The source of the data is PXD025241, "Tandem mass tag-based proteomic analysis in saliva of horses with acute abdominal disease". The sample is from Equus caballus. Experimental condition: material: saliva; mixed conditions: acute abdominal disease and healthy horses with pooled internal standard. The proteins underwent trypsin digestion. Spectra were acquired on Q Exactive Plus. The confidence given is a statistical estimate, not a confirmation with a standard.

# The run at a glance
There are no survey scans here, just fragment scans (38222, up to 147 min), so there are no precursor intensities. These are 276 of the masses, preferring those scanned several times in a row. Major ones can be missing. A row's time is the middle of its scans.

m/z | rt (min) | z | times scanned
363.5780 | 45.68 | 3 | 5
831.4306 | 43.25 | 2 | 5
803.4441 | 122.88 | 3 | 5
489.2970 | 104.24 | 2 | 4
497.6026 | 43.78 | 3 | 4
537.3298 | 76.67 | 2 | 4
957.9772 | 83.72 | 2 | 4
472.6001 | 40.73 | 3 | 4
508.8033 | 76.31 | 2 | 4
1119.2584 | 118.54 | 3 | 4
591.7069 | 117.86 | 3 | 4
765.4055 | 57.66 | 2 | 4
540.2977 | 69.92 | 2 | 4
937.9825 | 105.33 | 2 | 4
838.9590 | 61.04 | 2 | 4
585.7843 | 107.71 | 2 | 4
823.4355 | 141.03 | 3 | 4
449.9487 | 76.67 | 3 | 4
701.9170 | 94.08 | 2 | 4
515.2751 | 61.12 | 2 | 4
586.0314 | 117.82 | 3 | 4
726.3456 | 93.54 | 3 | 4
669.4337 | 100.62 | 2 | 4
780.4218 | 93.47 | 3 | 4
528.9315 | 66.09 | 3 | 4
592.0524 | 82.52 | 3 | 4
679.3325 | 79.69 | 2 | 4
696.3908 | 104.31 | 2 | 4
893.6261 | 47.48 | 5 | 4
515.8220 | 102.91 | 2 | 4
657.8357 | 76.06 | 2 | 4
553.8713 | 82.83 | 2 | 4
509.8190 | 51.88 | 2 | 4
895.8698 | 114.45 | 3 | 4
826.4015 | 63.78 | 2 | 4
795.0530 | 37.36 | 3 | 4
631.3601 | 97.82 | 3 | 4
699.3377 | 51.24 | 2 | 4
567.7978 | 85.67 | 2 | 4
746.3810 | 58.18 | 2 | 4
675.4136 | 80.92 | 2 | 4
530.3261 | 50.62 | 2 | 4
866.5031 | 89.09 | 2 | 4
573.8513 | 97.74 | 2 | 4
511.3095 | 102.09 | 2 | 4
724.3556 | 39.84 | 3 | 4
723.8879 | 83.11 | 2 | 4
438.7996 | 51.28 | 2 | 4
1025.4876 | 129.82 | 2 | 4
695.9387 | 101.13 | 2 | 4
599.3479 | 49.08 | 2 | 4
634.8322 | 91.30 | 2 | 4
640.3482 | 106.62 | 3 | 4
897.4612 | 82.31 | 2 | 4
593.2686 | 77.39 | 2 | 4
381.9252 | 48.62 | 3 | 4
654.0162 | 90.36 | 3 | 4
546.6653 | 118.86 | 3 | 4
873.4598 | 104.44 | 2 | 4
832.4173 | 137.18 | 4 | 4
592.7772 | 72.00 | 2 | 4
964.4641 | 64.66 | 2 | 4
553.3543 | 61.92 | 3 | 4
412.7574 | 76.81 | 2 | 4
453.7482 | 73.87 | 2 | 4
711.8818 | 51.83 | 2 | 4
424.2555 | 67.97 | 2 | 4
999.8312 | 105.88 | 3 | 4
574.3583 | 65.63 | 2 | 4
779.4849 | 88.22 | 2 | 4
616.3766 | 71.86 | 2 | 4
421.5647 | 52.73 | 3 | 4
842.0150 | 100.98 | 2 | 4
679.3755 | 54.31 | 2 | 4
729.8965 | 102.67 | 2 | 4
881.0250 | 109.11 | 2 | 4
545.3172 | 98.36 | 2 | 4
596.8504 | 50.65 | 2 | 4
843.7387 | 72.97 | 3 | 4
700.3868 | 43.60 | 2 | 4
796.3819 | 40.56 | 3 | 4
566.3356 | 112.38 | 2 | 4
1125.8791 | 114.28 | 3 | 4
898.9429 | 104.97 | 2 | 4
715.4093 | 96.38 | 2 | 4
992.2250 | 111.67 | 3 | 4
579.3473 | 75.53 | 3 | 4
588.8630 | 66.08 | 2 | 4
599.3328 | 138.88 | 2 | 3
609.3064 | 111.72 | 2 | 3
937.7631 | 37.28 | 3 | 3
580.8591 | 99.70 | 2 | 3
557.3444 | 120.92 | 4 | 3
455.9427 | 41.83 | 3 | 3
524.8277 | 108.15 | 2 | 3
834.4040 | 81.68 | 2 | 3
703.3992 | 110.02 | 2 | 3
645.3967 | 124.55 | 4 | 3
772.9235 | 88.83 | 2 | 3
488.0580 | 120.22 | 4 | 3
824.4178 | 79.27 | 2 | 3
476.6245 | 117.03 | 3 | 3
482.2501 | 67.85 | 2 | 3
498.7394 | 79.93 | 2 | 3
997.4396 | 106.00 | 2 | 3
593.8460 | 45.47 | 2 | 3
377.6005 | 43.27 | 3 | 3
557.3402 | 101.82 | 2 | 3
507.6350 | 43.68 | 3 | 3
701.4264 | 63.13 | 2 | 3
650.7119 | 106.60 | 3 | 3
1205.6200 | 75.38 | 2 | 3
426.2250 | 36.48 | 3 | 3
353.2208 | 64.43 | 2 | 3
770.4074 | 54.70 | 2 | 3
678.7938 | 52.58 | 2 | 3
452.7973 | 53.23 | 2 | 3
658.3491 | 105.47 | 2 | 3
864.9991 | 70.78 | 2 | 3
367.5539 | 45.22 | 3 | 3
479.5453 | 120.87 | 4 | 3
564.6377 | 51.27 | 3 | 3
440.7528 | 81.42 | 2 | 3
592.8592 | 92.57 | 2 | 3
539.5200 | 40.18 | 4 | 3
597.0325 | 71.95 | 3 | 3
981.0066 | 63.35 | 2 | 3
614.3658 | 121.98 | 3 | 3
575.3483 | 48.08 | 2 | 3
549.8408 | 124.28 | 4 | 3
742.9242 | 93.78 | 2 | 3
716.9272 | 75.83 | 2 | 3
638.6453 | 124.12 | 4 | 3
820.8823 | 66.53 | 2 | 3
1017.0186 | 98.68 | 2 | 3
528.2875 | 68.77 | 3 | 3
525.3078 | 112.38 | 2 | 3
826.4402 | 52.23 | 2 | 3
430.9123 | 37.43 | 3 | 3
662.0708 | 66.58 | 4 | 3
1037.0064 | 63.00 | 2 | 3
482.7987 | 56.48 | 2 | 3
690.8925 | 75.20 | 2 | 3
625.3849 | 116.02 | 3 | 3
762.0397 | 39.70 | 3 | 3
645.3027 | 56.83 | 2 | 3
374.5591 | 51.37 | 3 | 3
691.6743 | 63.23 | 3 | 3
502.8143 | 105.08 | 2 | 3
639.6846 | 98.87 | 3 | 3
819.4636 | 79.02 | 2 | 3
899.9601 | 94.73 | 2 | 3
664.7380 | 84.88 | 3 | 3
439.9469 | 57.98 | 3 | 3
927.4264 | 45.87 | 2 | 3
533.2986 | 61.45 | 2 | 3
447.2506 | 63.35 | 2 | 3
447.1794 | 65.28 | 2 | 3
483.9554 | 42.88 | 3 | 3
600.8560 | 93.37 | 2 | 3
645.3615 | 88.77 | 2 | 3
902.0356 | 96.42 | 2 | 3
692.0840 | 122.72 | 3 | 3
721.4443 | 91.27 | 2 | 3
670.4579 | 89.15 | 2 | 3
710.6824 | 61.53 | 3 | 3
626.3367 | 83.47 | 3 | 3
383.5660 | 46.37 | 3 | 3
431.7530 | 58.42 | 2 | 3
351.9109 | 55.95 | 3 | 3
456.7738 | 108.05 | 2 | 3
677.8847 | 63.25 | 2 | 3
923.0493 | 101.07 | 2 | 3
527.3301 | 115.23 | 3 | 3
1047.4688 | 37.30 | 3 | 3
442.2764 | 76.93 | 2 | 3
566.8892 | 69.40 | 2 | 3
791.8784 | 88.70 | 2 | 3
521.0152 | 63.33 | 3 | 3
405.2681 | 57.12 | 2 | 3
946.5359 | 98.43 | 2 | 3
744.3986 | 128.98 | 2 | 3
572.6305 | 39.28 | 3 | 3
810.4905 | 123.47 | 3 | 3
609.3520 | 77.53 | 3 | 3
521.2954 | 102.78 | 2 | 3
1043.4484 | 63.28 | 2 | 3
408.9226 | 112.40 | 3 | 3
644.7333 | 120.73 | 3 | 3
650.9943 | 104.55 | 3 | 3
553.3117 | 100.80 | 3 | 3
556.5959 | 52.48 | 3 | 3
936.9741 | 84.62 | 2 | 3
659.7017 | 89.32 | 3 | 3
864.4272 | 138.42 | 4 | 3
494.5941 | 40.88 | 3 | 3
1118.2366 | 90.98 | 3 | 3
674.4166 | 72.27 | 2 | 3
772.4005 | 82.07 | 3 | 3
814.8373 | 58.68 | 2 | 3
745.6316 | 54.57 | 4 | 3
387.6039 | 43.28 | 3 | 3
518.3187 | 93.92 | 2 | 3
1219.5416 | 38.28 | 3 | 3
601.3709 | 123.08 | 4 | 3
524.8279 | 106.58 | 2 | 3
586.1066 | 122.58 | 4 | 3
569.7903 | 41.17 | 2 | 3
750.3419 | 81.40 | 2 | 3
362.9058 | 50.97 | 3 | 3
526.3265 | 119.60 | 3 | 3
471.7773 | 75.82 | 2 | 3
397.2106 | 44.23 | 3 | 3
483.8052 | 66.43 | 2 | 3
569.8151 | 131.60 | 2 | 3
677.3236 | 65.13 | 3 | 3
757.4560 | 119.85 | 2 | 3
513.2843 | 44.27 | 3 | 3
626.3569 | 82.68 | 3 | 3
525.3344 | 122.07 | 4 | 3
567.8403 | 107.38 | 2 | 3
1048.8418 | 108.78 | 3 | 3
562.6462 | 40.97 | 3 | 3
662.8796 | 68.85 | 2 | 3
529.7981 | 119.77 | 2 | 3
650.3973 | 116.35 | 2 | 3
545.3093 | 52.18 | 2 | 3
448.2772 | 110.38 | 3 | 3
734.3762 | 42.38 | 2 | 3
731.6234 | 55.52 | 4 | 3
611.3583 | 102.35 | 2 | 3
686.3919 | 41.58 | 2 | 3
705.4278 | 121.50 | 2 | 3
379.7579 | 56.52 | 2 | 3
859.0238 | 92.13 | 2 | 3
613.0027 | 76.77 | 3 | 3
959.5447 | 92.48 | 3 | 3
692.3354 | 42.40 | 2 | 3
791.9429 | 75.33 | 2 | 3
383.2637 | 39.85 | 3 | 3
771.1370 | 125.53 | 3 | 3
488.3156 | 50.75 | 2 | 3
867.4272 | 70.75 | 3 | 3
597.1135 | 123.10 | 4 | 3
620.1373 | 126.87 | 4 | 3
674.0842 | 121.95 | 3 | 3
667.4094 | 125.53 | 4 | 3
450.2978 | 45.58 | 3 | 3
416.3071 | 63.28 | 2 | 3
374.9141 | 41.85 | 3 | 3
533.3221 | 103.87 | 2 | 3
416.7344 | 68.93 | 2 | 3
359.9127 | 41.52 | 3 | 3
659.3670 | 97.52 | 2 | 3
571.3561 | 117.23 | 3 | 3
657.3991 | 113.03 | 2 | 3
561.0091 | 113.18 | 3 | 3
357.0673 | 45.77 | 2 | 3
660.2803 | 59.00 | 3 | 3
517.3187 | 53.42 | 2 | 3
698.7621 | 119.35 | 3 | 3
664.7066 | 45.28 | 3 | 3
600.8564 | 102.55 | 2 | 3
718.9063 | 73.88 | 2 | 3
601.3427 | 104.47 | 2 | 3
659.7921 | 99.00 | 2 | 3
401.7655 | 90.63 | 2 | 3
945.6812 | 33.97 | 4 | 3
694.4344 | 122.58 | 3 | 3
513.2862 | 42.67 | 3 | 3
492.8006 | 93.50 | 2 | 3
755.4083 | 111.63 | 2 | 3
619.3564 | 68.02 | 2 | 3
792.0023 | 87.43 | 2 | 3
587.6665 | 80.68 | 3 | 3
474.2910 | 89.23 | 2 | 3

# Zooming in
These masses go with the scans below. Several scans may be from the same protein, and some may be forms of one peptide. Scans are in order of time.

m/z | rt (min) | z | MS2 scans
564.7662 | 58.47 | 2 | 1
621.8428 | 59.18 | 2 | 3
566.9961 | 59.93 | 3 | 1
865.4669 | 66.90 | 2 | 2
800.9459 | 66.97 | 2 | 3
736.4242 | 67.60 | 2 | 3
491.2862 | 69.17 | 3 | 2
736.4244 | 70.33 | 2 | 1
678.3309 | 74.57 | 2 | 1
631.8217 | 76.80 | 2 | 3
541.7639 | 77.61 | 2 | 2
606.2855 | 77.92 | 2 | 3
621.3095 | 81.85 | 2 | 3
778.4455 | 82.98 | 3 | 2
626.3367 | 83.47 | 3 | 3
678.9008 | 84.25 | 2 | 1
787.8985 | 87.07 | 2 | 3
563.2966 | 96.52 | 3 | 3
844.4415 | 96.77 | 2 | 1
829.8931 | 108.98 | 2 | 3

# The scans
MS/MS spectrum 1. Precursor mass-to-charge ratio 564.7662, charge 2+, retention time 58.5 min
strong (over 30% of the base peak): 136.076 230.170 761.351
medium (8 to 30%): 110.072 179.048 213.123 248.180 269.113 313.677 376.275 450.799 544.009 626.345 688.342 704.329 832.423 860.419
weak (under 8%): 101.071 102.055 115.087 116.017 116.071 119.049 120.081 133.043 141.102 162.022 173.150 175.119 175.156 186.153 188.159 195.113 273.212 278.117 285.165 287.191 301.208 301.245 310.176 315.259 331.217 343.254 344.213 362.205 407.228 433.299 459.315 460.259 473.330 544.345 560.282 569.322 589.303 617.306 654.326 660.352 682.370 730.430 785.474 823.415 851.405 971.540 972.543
Assignments: y(2) +YS at 269.113; b(1) +[TMT6plex]-T at 331.217; b(2) +E at 460.259; b(3) +E at 589.303; b(4) +D at 704.329; b(5) +G at 761.351; b(6) +V at 860.419; a(6) at 832.423; imm. E at 102.055; imm. Y at 136.076; intact tag at 230.170
Candidates, best first: {"[TMT6plex]-TEEDGVYS": "98%"}
Source protein: Major allergen Equ c 1 (Q95182)

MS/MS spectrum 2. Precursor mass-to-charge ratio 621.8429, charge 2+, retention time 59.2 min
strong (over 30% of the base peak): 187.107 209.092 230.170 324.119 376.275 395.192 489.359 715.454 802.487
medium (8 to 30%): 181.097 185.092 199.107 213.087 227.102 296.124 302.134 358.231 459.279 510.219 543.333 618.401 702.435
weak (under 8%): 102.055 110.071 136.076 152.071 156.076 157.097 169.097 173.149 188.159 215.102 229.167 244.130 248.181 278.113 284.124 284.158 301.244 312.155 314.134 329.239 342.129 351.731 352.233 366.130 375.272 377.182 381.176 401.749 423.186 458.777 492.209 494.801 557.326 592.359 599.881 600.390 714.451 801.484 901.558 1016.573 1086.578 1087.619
Assignments: y(1) +K[TMT6plex] at 376.275; y(2) +I at 489.359; y(3) +E at 618.401; y(4) +P at 715.454; y(4)++ at 358.231; y(5) +S at 802.487; y(5)++ at 401.749; y(6) +V at 901.558; y(7) +D at 1016.573; y(8)++ +P at 557.326; b(2) +EP at 227.102; b(3) +D at 342.129; y(3)-H2O at 600.390; b(2)-H2O at 209.092; b(3)-H2O at 324.119; b(4)-H2O at 423.186; b(5)-H2O at 510.219; a(1) at 102.055; a(2) at 199.107; a(3) at 314.134; int SP-CO at 157.097; int VS-H2O at 169.097; int SP at 185.092; int VS at 187.107; int PD at 213.087; int DV at 215.102; int DVS-H2O at 284.124; int VSP at 284.158; int DVS at 302.134; int PDV at 312.155; intact tag at 230.170
Candidates, best first: {"EPDVSPEIK[TMT6plex]": "50%", "EPDVSPELK[TMT6plex]": "50%"}
Source protein: Major allergen Equ c 1 (Q95182)

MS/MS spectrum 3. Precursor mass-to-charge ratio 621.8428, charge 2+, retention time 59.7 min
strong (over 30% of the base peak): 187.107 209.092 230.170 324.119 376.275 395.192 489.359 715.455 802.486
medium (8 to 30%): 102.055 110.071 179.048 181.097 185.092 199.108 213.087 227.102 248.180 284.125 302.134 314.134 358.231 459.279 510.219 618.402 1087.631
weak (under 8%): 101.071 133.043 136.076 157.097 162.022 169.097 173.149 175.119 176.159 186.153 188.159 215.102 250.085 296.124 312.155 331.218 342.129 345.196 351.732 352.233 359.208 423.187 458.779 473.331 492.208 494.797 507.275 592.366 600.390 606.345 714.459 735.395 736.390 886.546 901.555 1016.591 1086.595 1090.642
Assignments: y(1) +K[TMT6plex] at 376.275; y(2) +I at 489.359; y(3) +E at 618.402; y(4) +P at 715.455; y(4)++ at 358.231; y(5) +S at 802.486; y(6) +V at 901.555; y(7) +D at 1016.591; b(2) +EP at 227.102; b(3) +D at 342.129; y(3)-H2O at 600.390; b(2)-H2O at 209.092; b(3)-H2O at 324.119; b(4)-H2O at 423.187; b(5)-H2O at 510.219; a(1) at 102.055; a(2) at 199.108; a(3) at 314.134; int SP-CO at 157.097; int VS-H2O at 169.097; int SP at 185.092; int VS at 187.107; int PD at 213.087; int DV at 215.102; int DVS-H2O at 284.125; int DVS at 302.134; int PDV at 312.155; intact tag at 230.170
Candidates, best first: {"EPDVSPEIK[TMT6plex]": "50%", "EPDVSPELK[TMT6plex]": "50%"}
Source protein: Major allergen Equ c 1 (Q95182)

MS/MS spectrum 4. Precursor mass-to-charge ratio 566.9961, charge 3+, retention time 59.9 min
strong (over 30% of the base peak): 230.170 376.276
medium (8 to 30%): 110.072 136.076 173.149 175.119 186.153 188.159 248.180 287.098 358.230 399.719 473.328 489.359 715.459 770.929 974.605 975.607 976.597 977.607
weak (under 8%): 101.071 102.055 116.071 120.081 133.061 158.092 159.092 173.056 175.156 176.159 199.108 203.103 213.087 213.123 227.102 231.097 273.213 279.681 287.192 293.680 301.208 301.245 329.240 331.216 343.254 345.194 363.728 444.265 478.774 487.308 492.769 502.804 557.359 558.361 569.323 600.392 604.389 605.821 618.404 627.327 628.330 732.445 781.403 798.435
Assignments: y(1) +K[TMT6plex] at 376.276; y(2) +L at 489.359; y(3) +E at 618.404; y(4) +P at 715.459; y(4)++ at 358.230; b(1) +[TMT6plex]-A at 301.208; b(3)++ +RE at 293.680; b(5) +PD at 798.435; b(5)++ at 399.719; b(7)++ +VS at 492.769; b(9)++ +PE at 605.821; y(3)-H2O at 600.392; b(3)-NH3 at 569.323; b(5)-NH3 at 781.403; a(1) at 273.213; a(3) at 558.361; imm. E at 102.055; intact tag at 230.170
Candidates, best first: {"[TMT6plex]-AREPDVSPELK[TMT6plex]": "50%", "[TMT6plex]-AREPDVSPEIK[TMT6plex]": "50%"}
Source protein: Major allergen Equ c 1 (Q95182)

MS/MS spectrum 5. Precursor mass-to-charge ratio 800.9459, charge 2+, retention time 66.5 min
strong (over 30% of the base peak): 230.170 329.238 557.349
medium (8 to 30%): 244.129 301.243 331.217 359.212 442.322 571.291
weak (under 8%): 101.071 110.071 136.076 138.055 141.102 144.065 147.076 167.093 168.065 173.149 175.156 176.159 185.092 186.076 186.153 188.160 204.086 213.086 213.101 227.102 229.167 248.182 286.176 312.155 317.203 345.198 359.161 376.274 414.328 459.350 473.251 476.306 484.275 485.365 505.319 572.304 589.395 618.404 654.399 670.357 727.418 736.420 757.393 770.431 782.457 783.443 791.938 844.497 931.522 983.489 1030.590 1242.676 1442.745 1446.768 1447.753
Assignments: y(2) +K[TMT6plex]E at 505.319; y(3) +I at 618.404; y(5) +PE at 844.497; y(6) +S at 931.522; y(7) +V at 1030.590; y(9) +PD at 1242.676; b(1) +[TMT6plex]-E at 359.212; b(3) +PD at 571.291; b(4) +V at 670.357; b(5) +S at 757.393; b(7) +PE at 983.489; b(9)++ +IK[TMT6plex] at 727.418; a(1) at 331.217; precursor-H2O++ at 791.938; intact tag at 230.170
Candidates, best first: {"[TMT6plex]-EPDVSPEIK[TMT6plex]E": "50%", "[TMT6plex]-EPDVSPELK[TMT6plex]E": "50%"}
Source protein: Major allergen Equ c 1 (Q95182)

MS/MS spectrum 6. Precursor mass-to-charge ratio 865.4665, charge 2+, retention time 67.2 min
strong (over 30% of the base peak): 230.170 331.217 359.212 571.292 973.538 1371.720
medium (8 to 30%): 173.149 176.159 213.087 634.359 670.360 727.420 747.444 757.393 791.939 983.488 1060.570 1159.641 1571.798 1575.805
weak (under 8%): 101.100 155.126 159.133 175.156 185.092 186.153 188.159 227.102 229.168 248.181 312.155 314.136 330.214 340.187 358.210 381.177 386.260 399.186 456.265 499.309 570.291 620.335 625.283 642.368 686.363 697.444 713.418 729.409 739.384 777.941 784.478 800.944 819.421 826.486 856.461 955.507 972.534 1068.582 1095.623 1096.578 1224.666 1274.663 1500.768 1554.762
Assignments: y(3) +K[TMT6plex]EE at 634.359; y(4) +I at 747.444; y(6) +PE at 973.538; y(7) +S at 1060.570; y(8) +V at 1159.641; y(9) +D at 1274.663; y(10) +P at 1371.720; y(10)++ at 686.363; b(1) +[TMT6plex]-E at 359.212; b(2) +P at 456.265; b(3) +D at 571.292; b(4) +V at 670.360; b(5) +S at 757.393; b(7) +PE at 983.488; b(8) +I at 1096.578; b(9)++ +K[TMT6plex] at 727.420; b(10)++ +E at 791.939; b(5)-H2O at 739.384; a(1) at 331.217; a(4) at 642.368; a(8) at 1068.582; precursor-H2O++ at 856.461; int SP at 185.092; int PD at 213.087; int PE at 227.102; int PDV at 312.155; int SPE at 314.136; int PEI at 340.187; int PDVS at 399.186; int PDVSPE at 625.283; int PEIK[TMT6plex] at 697.444; int PEIK[TMT6plex]E at 826.486; intact tag at 230.170
Candidates, best first: {"[TMT6plex]-EPDVSPEIK[TMT6plex]EE": "50%", "[TMT6plex]-EPDVSPELK[TMT6plex]EE": "50%"}
Source protein: Major allergen Equ c 1 (Q95182)

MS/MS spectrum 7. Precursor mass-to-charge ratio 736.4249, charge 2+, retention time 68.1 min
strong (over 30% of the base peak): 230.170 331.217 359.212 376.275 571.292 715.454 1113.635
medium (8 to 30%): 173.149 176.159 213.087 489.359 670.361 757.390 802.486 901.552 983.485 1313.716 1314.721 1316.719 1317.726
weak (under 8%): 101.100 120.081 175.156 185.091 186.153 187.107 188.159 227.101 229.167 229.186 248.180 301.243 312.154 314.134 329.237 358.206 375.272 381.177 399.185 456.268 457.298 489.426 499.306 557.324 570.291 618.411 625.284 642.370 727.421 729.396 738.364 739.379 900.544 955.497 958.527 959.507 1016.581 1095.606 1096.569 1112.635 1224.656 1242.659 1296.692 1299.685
Assignments: y(1) +K[TMT6plex] at 376.275; y(2) +I at 489.359; y(4) +PE at 715.454; y(5) +S at 802.486; y(6) +V at 901.552; y(7) +D at 1016.581; y(8) +P at 1113.635; y(8)++ at 557.324; b(1) +[TMT6plex]-E at 359.212; b(2) +P at 456.268; b(3) +D at 571.292; b(4) +V at 670.361; b(5) +S at 757.390; b(7) +PE at 983.485; b(8) +I at 1096.569; b(5)-H2O at 739.379; a(1) at 331.217; a(5) at 729.396; a(7) at 955.497; precursor-H2O++ at 727.421; int SP at 185.091; int VS at 187.107; int PD at 213.087; int PE at 227.101; int PDV at 312.154; int SPE at 314.134; int PDVS at 399.185; int PDVSPE at 625.284; intact tag at 230.170
Candidates, best first: {"[TMT6plex]-EPDVSPEIK[TMT6plex]": "75%", "[TMT6plex]-EPDVSPELK[TMT6plex]": "25%"}
Source protein: Major allergen Equ c 1 (Q95182)

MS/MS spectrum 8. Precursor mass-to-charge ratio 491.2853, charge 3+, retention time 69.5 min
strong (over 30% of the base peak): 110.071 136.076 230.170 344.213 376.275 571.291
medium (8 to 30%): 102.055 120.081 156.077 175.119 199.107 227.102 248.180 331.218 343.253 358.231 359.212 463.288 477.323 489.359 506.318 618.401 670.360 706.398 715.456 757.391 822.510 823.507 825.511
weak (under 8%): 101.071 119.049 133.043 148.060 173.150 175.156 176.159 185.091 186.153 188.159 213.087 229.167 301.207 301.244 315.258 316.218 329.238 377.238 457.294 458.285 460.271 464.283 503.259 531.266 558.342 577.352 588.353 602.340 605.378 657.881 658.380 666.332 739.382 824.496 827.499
Assignments: y(1) +K[TMT6plex] at 376.275; y(2) +L at 489.359; y(3) +E at 618.401; y(4) +P at 715.456; y(4)++ at 358.231; b(1) +[TMT6plex]-E at 359.212; b(3) +PD at 571.291; b(4) +V at 670.360; b(5) +S at 757.391; b(5)-H2O at 739.382; a(1) at 331.218; imm. E at 102.055; intact tag at 230.170
Candidates, best first: {"[TMT6plex]-EPDVSPELK[TMT6plex]": "50%", "[TMT6plex]-EPDVSPEIK[TMT6plex]": "50%"}
Source protein: Major allergen Equ c 1 (Q95182)

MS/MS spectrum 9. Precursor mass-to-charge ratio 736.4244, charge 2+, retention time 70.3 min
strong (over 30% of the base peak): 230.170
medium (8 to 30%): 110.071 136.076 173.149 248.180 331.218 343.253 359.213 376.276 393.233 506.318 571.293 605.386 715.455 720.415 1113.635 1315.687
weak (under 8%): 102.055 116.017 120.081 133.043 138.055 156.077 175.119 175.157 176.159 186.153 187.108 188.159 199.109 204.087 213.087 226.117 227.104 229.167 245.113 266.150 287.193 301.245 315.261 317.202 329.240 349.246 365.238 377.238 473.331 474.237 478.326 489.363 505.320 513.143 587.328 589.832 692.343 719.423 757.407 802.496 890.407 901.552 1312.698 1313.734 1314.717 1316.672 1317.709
Assignments: y(1) +K[TMT6plex] at 376.276; y(2) +L at 489.363; y(4) +PE at 715.455; y(6) +VS at 901.552; y(8) +PD at 1113.635; b(1) +[TMT6plex]-E at 359.213; b(3) +PD at 571.293; y(5)-NH3++ at 393.233; a(1) at 331.218; imm. E at 102.055; intact tag at 230.170
Candidates, best first: {"[TMT6plex]-EPDVSPELK[TMT6plex]": "50%", "[TMT6plex]-EPDVSPEIK[TMT6plex]": "50%"}
Source protein: Major allergen Equ c 1 (Q95182)

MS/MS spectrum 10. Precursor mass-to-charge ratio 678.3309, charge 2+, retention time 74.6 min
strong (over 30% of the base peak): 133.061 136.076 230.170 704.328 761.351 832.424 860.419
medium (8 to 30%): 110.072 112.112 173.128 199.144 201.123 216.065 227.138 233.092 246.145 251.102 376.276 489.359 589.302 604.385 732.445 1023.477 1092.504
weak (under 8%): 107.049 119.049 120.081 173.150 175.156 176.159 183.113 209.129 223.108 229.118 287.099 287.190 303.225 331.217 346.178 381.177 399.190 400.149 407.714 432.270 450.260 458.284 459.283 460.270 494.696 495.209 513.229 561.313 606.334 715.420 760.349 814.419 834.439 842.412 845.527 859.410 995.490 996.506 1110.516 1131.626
Relative to scan 1, this peptide measures about 227.13 Da heavier. The peaks in common include that scan's b(1), b(3), b(4), b(5) and b(6).
Assignments: y(1) +N at 133.061; y(2) +L at 246.145; b(1) +[TMT6plex]-T at 331.217; b(3) +EE at 589.302; b(4) +D at 704.328; b(5) +G at 761.351; b(6) +V at 860.419; b(7) +Y at 1023.477; b(8) +S at 1110.516; y(2)-NH3 at 229.118; b(6)-H2O at 842.412; b(8)-H2O at 1092.504; a(1) at 303.225; a(2) at 432.270; a(3) at 561.313; a(6) at 832.424; a(7) at 995.490; int SL-CO at 173.128; int SL-H2O at 183.113; int SL at 201.123; int YS-CO at 223.108; int YS-H2O at 233.092; int YS at 251.102; imm. Y at 136.076; intact tag at 230.170
Candidates, best first: {"[TMT6plex]-TEEDGVYSLN": "99%"}
Source protein: Major allergen Equ c 1 (Q95182)

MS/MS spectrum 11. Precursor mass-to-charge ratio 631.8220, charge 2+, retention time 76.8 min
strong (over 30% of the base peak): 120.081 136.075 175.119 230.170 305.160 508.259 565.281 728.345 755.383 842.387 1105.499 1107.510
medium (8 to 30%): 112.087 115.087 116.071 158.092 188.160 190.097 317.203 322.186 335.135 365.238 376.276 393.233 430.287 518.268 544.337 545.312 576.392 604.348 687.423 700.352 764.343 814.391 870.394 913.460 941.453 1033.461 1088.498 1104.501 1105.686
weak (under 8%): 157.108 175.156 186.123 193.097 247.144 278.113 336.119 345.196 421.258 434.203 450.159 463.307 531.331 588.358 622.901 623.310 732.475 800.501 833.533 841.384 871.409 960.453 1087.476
Assignments: y(1) +R at 175.119; y(2) +F at 322.186; y(3) +V at 421.258; y(6) +GYN at 755.383; b(1) +[TMT6plex]-Y at 393.233; b(2) +D at 508.259; b(3) +G at 565.281; b(4) +Y at 728.345; b(5) +N at 842.387; b(6) +V at 941.453; y(1)-H2O at 157.108; y(1)-NH3 at 158.092; y(2)-NH3 at 305.160; y(4)-NH3 at 518.268; a(1) at 365.238; a(4) at 700.352; a(5) at 814.391; a(6) at 913.460; precursor-NH3++ at 623.310; int VF at 247.144; int YN at 278.113; int GYN at 335.135; int DGY at 336.119; int GYNV at 434.203; int DGYN at 450.159; imm. R-NH3 at 112.087; imm. F at 120.081; imm. Y at 136.075; intact tag at 230.170
Candidates, best first: {"[TMT6plex]-YDGYNVFR": "99%"}
Source protein: Major allergen Equ c 1 (Q95182)

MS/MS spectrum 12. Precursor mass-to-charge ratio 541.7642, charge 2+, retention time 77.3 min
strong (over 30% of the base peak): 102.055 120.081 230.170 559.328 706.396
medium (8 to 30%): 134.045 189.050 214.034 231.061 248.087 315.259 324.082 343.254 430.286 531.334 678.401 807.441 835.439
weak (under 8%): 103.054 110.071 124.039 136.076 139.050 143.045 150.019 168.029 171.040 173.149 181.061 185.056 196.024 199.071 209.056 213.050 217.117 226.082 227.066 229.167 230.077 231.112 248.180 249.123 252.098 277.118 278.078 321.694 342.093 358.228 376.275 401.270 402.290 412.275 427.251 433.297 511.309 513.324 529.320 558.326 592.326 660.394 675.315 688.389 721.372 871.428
Assignments: y(1) +D at 134.045; y(2) +N at 248.087; b(1) +[TMT6plex]-I at 343.254; b(2) +S at 430.286; b(3) +E at 559.328; b(4) +F at 706.396; b(5) +E at 835.439; y(2)-H2O at 230.077; y(2)-NH3 at 231.061; b(2)-H2O at 412.275; b(4)-H2O at 688.389; a(1) at 315.259; a(2) at 402.290; a(3) at 531.334; a(4) at 678.401; a(5) at 807.441; int EF-CO at 249.123; int EF at 277.118; imm. E at 102.055; imm. F at 120.081; intact tag at 230.170
Candidates, best first: {"[TMT6plex]-ISEFEND": "98%"}
Source protein: Major allergen Equ c 1 (Q95182)

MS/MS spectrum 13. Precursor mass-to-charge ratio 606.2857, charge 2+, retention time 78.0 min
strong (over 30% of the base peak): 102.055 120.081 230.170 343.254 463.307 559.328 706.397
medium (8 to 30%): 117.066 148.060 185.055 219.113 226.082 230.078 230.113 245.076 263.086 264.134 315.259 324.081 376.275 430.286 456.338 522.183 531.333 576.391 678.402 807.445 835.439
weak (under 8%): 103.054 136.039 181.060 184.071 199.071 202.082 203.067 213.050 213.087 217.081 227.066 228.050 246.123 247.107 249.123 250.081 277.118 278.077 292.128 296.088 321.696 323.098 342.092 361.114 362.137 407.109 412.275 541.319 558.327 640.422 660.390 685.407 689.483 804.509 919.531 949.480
Compared with scan 12, this peptide measures about 129.04 Da heavier. Recurring here: scan 12's b(1), b(2), b(3), b(4) and b(5). Moved by the same mass: scan 12's y(1) to 263.086 (y(2) here).
Assignments: y(1) +E at 148.060; y(2) +D at 263.086; b(1) +[TMT6plex]-I at 343.254; b(2) +S at 430.286; b(3) +E at 559.328; b(4) +F at 706.397; b(5) +E at 835.439; b(6) +N at 949.480; y(2)-H2O at 245.076; b(2)-H2O at 412.275; b(3)-H2O at 541.319; a(1) at 315.259; a(3) at 531.333; a(4) at 678.402; a(5) at 807.445; int SE-H2O at 199.071; int ND-CO at 202.082; int SE at 217.081; int ND at 230.078; int EF-CO at 249.123; int EF at 277.118; imm. E at 102.055; imm. F at 120.081; intact tag at 230.170
Candidates, best first: {"[TMT6plex]-ISEFENDE": "99%"}
Source protein: Major allergen Equ c 1 (Q95182)

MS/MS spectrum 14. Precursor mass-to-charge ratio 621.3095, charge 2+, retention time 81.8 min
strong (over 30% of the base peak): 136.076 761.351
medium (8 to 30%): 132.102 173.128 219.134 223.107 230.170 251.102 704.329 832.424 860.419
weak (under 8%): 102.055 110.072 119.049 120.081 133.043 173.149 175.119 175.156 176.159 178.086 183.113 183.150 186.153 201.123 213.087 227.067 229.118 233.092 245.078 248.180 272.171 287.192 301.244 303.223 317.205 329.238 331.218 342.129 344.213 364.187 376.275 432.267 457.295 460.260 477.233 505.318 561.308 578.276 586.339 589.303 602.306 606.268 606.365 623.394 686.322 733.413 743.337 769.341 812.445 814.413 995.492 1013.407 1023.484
Against scan 1, the neutral mass is about 113.09 Da heavier. Recurring here: that scan's b(1), b(2), b(3), b(4), b(5) and b(6).
Assignments: y(1) +L at 132.102; y(2) +S at 219.134; b(1) +[TMT6plex]-T at 331.218; b(2) +E at 460.260; b(3) +E at 589.303; b(4) +D at 704.329; b(5) +G at 761.351; b(6) +V at 860.419; b(7) +Y at 1023.484; y(2)-H2O at 201.123; y(3)-H2O at 364.187; b(4)-H2O at 686.322; b(5)-H2O at 743.337; a(1) at 303.223; a(2) at 432.267; a(3) at 561.308; a(6) at 832.424; a(7) at 995.492; int YS-CO at 223.107; int ED-H2O at 227.067; int YS-H2O at 233.092; int ED at 245.078; int YS at 251.102; imm. E at 102.055; imm. Y at 136.076; intact tag at 230.170
Candidates, best first: {"[TMT6plex]-TEEDGVYSL": "99%"}
Source protein: Major allergen Equ c 1 (Q95182)

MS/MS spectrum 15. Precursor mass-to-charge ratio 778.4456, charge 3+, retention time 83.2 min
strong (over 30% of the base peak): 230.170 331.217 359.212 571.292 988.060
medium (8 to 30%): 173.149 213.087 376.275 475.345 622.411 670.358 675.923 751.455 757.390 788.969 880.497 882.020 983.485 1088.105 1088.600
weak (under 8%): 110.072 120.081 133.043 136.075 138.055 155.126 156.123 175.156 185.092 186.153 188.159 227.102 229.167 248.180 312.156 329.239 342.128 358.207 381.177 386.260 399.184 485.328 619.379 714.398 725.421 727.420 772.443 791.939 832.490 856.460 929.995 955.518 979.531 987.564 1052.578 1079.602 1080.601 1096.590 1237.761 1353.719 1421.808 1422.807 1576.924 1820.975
Assignments: y(1) +K[TMT6plex] at 376.275; y(2) +V at 475.345; y(3) +F at 622.411; y(4) +E at 751.455; y(5) +E at 880.497; y(6) +K[TMT6plex] at 1237.761; y(6)++ at 619.379; y(7)++ +I at 675.923; y(9) +PE at 1576.924; y(9)++ at 788.969; y(10)++ +S at 832.490; y(11)++ +V at 882.020; y(13)++ +PD at 988.060; b(1) +[TMT6plex]-E at 359.212; b(3) +PD at 571.292; b(4) +V at 670.358; b(5) +S at 757.390; b(7) +PE at 983.485; b(9)++ +IK[TMT6plex] at 727.420; b(10)++ +E at 791.939; b(11)++ +E at 856.460; b(12)++ +F at 929.995; b(13)++ +V at 979.531; a(1) at 331.217; precursor-H2O+++ at 772.443; int SP at 185.092; int PD at 213.087; int PE at 227.102; int PDV at 312.156; int PDVS at 399.184; imm. F at 120.081; intact tag at 230.170
Candidates, best first: {"[TMT6plex]-EPDVSPEIK[TMT6plex]EEFVK[TMT6plex]": "80%", "[TMT6plex]-EPDVSPELK[TMT6plex]EEFVK[TMT6plex]": "20%"}
Source protein: Major allergen Equ c 1 (Q95182)

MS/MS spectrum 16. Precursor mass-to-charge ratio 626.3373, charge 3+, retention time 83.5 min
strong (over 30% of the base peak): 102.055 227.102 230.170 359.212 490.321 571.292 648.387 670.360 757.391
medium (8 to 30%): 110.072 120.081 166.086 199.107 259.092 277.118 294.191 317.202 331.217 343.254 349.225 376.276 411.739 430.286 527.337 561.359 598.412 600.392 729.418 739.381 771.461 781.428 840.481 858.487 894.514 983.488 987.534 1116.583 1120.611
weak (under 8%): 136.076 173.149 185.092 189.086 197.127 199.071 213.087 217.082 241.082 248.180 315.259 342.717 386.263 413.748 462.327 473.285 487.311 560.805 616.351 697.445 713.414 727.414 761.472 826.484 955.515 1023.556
Assignments: y(1) +F at 166.086; y(4) +K[TMT6plex]EE at 781.428; y(5) +I at 894.514; y(6) +E at 1023.556; y(7) +P at 1120.611; y(7)++ at 560.805; b(1) +[TMT6plex]-E at 359.212; b(3) +PD at 571.292; b(4) +V at 670.360; b(5) +S at 757.391; b(7) +PE at 983.488; b(9)++ +IK[TMT6plex] at 727.414; y(2)-H2O at 277.118; b(5)-H2O at 739.381; a(1) at 331.217; int EIK[TMT6plex] at 600.392; int K[TMT6plex]EE at 616.351; int PEIK[TMT6plex] at 697.445; int PEIK[TMT6plex]E at 826.484; imm. E at 102.055; imm. F at 120.081; intact tag at 230.170
Candidates, best first: {"[TMT6plex]-EPDVSPEIK[TMT6plex]EEF": "50%", "[TMT6plex]-EPDVSPELK[TMT6plex]EEF": "50%"}
Source protein: Major allergen Equ c 1 (Q95182)

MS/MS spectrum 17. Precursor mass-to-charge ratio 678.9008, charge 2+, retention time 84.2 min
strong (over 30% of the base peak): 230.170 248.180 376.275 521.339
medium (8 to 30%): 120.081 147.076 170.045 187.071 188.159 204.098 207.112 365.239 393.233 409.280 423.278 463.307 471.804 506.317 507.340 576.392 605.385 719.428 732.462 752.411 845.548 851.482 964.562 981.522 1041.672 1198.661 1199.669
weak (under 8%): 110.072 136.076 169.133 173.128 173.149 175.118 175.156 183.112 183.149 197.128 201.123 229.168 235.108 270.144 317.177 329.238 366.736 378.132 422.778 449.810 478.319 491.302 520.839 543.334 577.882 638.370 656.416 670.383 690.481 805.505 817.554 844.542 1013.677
Assignments: y(1) +K[TMT6plex] at 376.275; y(2) +D at 491.302; y(3) +F at 638.370; y(4) +N at 752.411; y(5) +V at 851.482; y(6) +L at 964.562; b(1) +[TMT6plex]-Y at 393.233; b(2) +L at 506.317; b(3) +V at 605.385; b(4) +N at 719.428; b(6) +FD at 981.522; a(1) at 365.239; a(2) at 478.319; precursor-NH3++ at 670.383; imm. F at 120.081; imm. Y at 136.076; intact tag at 230.170
Candidates, best first: {"[TMT6plex]-YLVNFDK[TMT6plex]": "99%"}
Source protein: Major allergen Equ c 1 (Q95182)

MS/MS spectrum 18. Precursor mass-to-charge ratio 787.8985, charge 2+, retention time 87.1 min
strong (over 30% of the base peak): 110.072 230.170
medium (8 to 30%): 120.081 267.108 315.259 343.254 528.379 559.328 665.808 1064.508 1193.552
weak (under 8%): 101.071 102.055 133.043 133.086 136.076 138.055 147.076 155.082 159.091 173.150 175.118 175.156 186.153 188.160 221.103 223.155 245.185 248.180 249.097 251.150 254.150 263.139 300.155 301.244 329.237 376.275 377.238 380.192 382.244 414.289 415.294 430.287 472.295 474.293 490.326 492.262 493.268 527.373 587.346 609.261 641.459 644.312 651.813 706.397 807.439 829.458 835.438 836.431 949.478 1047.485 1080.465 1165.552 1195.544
Compared with scan 13, the neutral mass is about 363.23 Da heavier. Shared peaks include that scan's b(1), b(2), b(3), b(4), b(5) and b(6).
Assignments: y(2) +II at 245.185; y(3) +H at 382.244; b(1) +[TMT6plex]-I at 343.254; b(2) +S at 430.287; b(3) +E at 559.328; b(4) +F at 706.397; b(5) +E at 835.438; b(6) +N at 949.478; b(7) +D at 1064.508; b(8) +E at 1193.552; b(9)++ +H at 665.808; b(7)-NH3 at 1047.485; a(1) at 315.259; a(5) at 807.439; a(8) at 1165.552; int HI-CO at 223.155; int EH-H2O at 249.097; int HI at 251.150; int EH at 267.108; int EHI at 380.192; imm. E at 102.055; imm. H at 110.072; imm. F at 120.081; intact tag at 230.170
Candidates, best first: {"[TMT6plex]-ISEFENDEHII": "99%"}
Source protein: Major allergen Equ c 1 (Q95182)

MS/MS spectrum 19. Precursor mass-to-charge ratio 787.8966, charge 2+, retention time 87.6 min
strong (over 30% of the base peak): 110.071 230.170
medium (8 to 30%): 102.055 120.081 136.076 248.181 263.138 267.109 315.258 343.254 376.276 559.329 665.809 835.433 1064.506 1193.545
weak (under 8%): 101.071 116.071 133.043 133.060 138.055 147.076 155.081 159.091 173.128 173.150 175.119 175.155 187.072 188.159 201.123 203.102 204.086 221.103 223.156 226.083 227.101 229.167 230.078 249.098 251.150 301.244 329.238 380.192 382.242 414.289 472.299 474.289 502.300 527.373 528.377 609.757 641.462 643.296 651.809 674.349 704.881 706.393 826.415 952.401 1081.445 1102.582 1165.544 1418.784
The same precursor as scan 18. Shared peaks include scan 18's b(1), b(3), b(4), b(5), b(7), b(8), b(9)++ and y(3).
Assignments: y(3) +HII at 382.242; b(1) +[TMT6plex]-I at 343.254; b(3) +SE at 559.329; b(4) +F at 706.393; b(5) +E at 835.433; b(7) +ND at 1064.506; b(8) +E at 1193.545; b(9)++ +H at 665.809; a(1) at 315.258; a(8) at 1165.544; int HI-CO at 223.156; int ND at 230.078; int EH-H2O at 249.098; int HI at 251.150; int EH at 267.109; int EHI at 380.192; imm. E at 102.055; imm. H at 110.071; imm. F at 120.081; intact tag at 230.170
Candidates, best first: {"[TMT6plex]-ISEFENDEHII": "98%"}
Source protein: Major allergen Equ c 1 (Q95182)

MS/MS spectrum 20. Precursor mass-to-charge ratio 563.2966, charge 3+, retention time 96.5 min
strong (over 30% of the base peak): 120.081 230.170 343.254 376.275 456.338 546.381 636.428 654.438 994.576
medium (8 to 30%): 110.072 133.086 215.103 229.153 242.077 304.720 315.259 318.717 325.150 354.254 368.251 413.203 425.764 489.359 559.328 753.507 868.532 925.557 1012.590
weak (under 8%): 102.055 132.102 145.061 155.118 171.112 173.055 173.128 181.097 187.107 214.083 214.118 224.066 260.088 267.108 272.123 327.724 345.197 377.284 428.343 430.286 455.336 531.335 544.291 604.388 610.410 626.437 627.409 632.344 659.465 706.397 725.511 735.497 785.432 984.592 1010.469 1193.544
Relative to scan 18, this peptide measures about 113.09 Da heavier. Recurring here: scan 18's b(1), b(2), b(3), b(4) and b(8).
Assignments: y(1) +L at 132.102; b(1) +[TMT6plex]-I at 343.254; b(2) +S at 430.286; b(3) +E at 559.328; b(4) +F at 706.397; b(8) at 1193.544; a(1) at 315.259; a(3) at 531.335; imm. E at 102.055; imm. H at 110.072; imm. F at 120.081; intact tag at 230.170
Candidates, best first: {"[TMT6plex]-ISEFENDEHIIL": "60%"}
Source protein: Major allergen Equ c 1 (Q95182), if the peptide is right

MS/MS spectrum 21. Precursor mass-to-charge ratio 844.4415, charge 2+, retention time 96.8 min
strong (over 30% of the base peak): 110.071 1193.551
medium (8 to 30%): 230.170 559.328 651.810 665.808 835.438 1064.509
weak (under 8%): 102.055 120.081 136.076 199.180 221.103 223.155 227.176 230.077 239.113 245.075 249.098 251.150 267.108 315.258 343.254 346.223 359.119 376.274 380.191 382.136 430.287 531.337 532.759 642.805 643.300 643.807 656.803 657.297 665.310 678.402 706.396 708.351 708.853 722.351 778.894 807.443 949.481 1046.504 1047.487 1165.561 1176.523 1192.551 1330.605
Relative to scan 18, this peptide measures about 113.09 Da heavier. Recurring here: scan 18's b(2), b(3), b(4), b(5), b(6), b(7), b(8) and b(9)++.
Assignments: b(1) +[TMT6plex]-I at 343.254; b(2) +S at 430.287; b(3) +E at 559.328; b(4) +F at 706.396; b(5) +E at 835.438; b(6) +N at 949.481; b(7) +D at 1064.509; b(8) +E at 1193.551; b(9) +H at 1330.605; b(9)++ at 665.808; b(10)++ +I at 722.351; b(11)++ +I at 778.894; y(2)-H2O at 227.176; b(7)-H2O at 1046.504; b(7)-NH3 at 1047.487; b(8)-NH3 at 1176.523; b(9)-H2O++ at 656.803; b(9)-NH3++ at 657.297; a(1) at 315.258; a(3) at 531.337; a(4) at 678.402; a(5) at 807.443; a(8) at 1165.561; int HI-CO at 223.155; int ND at 230.077; int EH-CO at 239.113; int DE at 245.075; int EH-H2O at 249.098; int HI at 251.150; int EH at 267.108; int END at 359.119; int EHI at 380.191; int DEH at 382.136; imm. E at 102.055; imm. H at 110.071; imm. F at 120.081; intact tag at 230.170
Candidates, best first: {"[TMT6plex]-ISEFENDEHIIL": "99%"}
Source protein: Major allergen Equ c 1 (Q95182)

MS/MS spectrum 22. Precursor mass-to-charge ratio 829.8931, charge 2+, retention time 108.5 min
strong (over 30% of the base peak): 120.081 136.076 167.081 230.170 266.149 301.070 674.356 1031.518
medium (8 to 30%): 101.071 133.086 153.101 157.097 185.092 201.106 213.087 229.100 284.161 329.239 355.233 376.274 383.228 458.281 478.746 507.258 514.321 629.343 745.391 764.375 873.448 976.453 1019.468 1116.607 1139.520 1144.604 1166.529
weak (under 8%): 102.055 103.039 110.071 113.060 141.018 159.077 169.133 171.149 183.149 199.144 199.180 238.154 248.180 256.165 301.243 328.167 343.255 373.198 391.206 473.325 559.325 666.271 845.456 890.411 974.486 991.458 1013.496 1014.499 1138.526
Assignments: b(1) +[TMT6plex]-V at 329.239; b(4) +NGE at 629.343; b(6) +C[Carbamidomethyl]T at 890.411; b(7) +E at 1019.468; b(8) +F at 1166.529; a(1) at 301.243; imm. E at 102.055; imm. F at 120.081; intact tag at 230.170
Candidates, best first: {"[TMT6plex]-VNGEC[Carbamidomethyl]TEFPMVF": "50%"}
Source protein: Major allergen Equ c 1 (Q95182), if the peptide is right

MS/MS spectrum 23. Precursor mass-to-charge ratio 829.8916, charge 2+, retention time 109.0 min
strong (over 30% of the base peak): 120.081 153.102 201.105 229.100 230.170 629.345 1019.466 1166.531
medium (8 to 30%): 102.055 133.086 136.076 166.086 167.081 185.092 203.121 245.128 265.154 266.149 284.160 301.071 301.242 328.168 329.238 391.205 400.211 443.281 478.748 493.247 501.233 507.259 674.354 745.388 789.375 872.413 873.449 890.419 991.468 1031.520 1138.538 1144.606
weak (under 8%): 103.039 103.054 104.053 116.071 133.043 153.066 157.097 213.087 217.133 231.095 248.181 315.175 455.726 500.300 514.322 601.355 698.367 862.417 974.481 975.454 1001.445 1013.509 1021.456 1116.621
Assignments: y(1) +F at 166.086; y(2) +V at 265.154; y(4) +PM at 493.247; b(1) +[TMT6plex]-V at 329.238; b(2) +N at 443.281; b(3) +G at 500.300; b(4) +E at 629.345; b(5) +C[Carbamidomethyl] at 789.375; b(6) +T at 890.419; b(7) +E at 1019.466; b(8) +F at 1166.531; b(6)-H2O at 872.413; b(7)-H2O at 1001.445; a(1) at 301.242; a(7) at 991.468; a(8) at 1138.538; int PMV at 328.168; imm. E at 102.055; imm. M at 104.053; imm. F at 120.081; imm. C(cam) at 133.043; intact tag at 230.170
Candidates, best first: {"[TMT6plex]-VNGEC[Carbamidomethyl]TEFPMVF": "99%"}
Source protein: Major allergen Equ c 1 (Q95182)

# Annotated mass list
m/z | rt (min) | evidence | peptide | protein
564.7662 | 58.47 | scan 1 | [TMT6plex]-TEEDGVYS | Major allergen Equ c 1 (Q95182)
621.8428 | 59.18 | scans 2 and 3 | EPDVSPEIK[TMT6plex] (I or L uncertain) | Major allergen Equ c 1 (Q95182)
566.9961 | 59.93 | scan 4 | [TMT6plex]-AREPDVSPELK[TMT6plex] (I or L uncertain) | Major allergen Equ c 1 (Q95182)
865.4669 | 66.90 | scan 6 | [TMT6plex]-EPDVSPEIK[TMT6plex]EE (I or L uncertain) | Major allergen Equ c 1 (Q95182)
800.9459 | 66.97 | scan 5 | [TMT6plex]-EPDVSPEIK[TMT6plex]E (I or L uncertain) | Major allergen Equ c 1 (Q95182)
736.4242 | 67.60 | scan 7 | [TMT6plex]-EPDVSPEIK[TMT6plex] (I or L uncertain) | Major allergen Equ c 1 (Q95182)
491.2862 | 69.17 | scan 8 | [TMT6plex]-EPDVSPELK[TMT6plex] (I or L uncertain) | Major allergen Equ c 1 (Q95182)
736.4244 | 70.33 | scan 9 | [TMT6plex]-EPDVSPELK[TMT6plex] (I or L uncertain) | Major allergen Equ c 1 (Q95182)
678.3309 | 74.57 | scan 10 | [TMT6plex]-TEEDGVYSLN | Major allergen Equ c 1 (Q95182)
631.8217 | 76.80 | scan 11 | [TMT6plex]-YDGYNVFR | Major allergen Equ c 1 (Q95182)
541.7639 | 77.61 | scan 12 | [TMT6plex]-ISEFEND | Major allergen Equ c 1 (Q95182)
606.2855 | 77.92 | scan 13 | [TMT6plex]-ISEFENDE | Major allergen Equ c 1 (Q95182)
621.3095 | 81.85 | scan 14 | [TMT6plex]-TEEDGVYSL | Major allergen Equ c 1 (Q95182)
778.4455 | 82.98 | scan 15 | [TMT6plex]-EPDVSPEIK[TMT6plex]EEFVK[TMT6plex] (I or L uncertain) | Major allergen Equ c 1 (Q95182)
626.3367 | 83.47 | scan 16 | [TMT6plex]-EPDVSPEIK[TMT6plex]EEF (I or L uncertain) | Major allergen Equ c 1 (Q95182)
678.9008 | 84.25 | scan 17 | [TMT6plex]-YLVNFDK[TMT6plex] | Major allergen Equ c 1 (Q95182)
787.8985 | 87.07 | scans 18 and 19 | [TMT6plex]-ISEFENDEHII | Major allergen Equ c 1 (Q95182)
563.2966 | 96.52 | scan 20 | [TMT6plex]-ISEFENDEHIIL (uncertain) | Major allergen Equ c 1 (Q95182), if the peptide is right
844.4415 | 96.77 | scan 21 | [TMT6plex]-ISEFENDEHIIL | Major allergen Equ c 1 (Q95182)
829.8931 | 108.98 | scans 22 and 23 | [TMT6plex]-VNGEC[Carbamidomethyl]TEFPMVF | Major allergen Equ c 1 (Q95182)

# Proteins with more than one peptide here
- Scans 1, 2, 3, 4, 5, 6, 7, 8, 9, 10, 11, 12, 13, 14, 15, 16, 17, 18, 19, 21 and 23: 17 peptides of Major allergen Equ c 1 (Q95182). These scans cover residues 79-90, 93-129 and 140-155 of its 187 residues. Scans 20 and 22 may belong here too.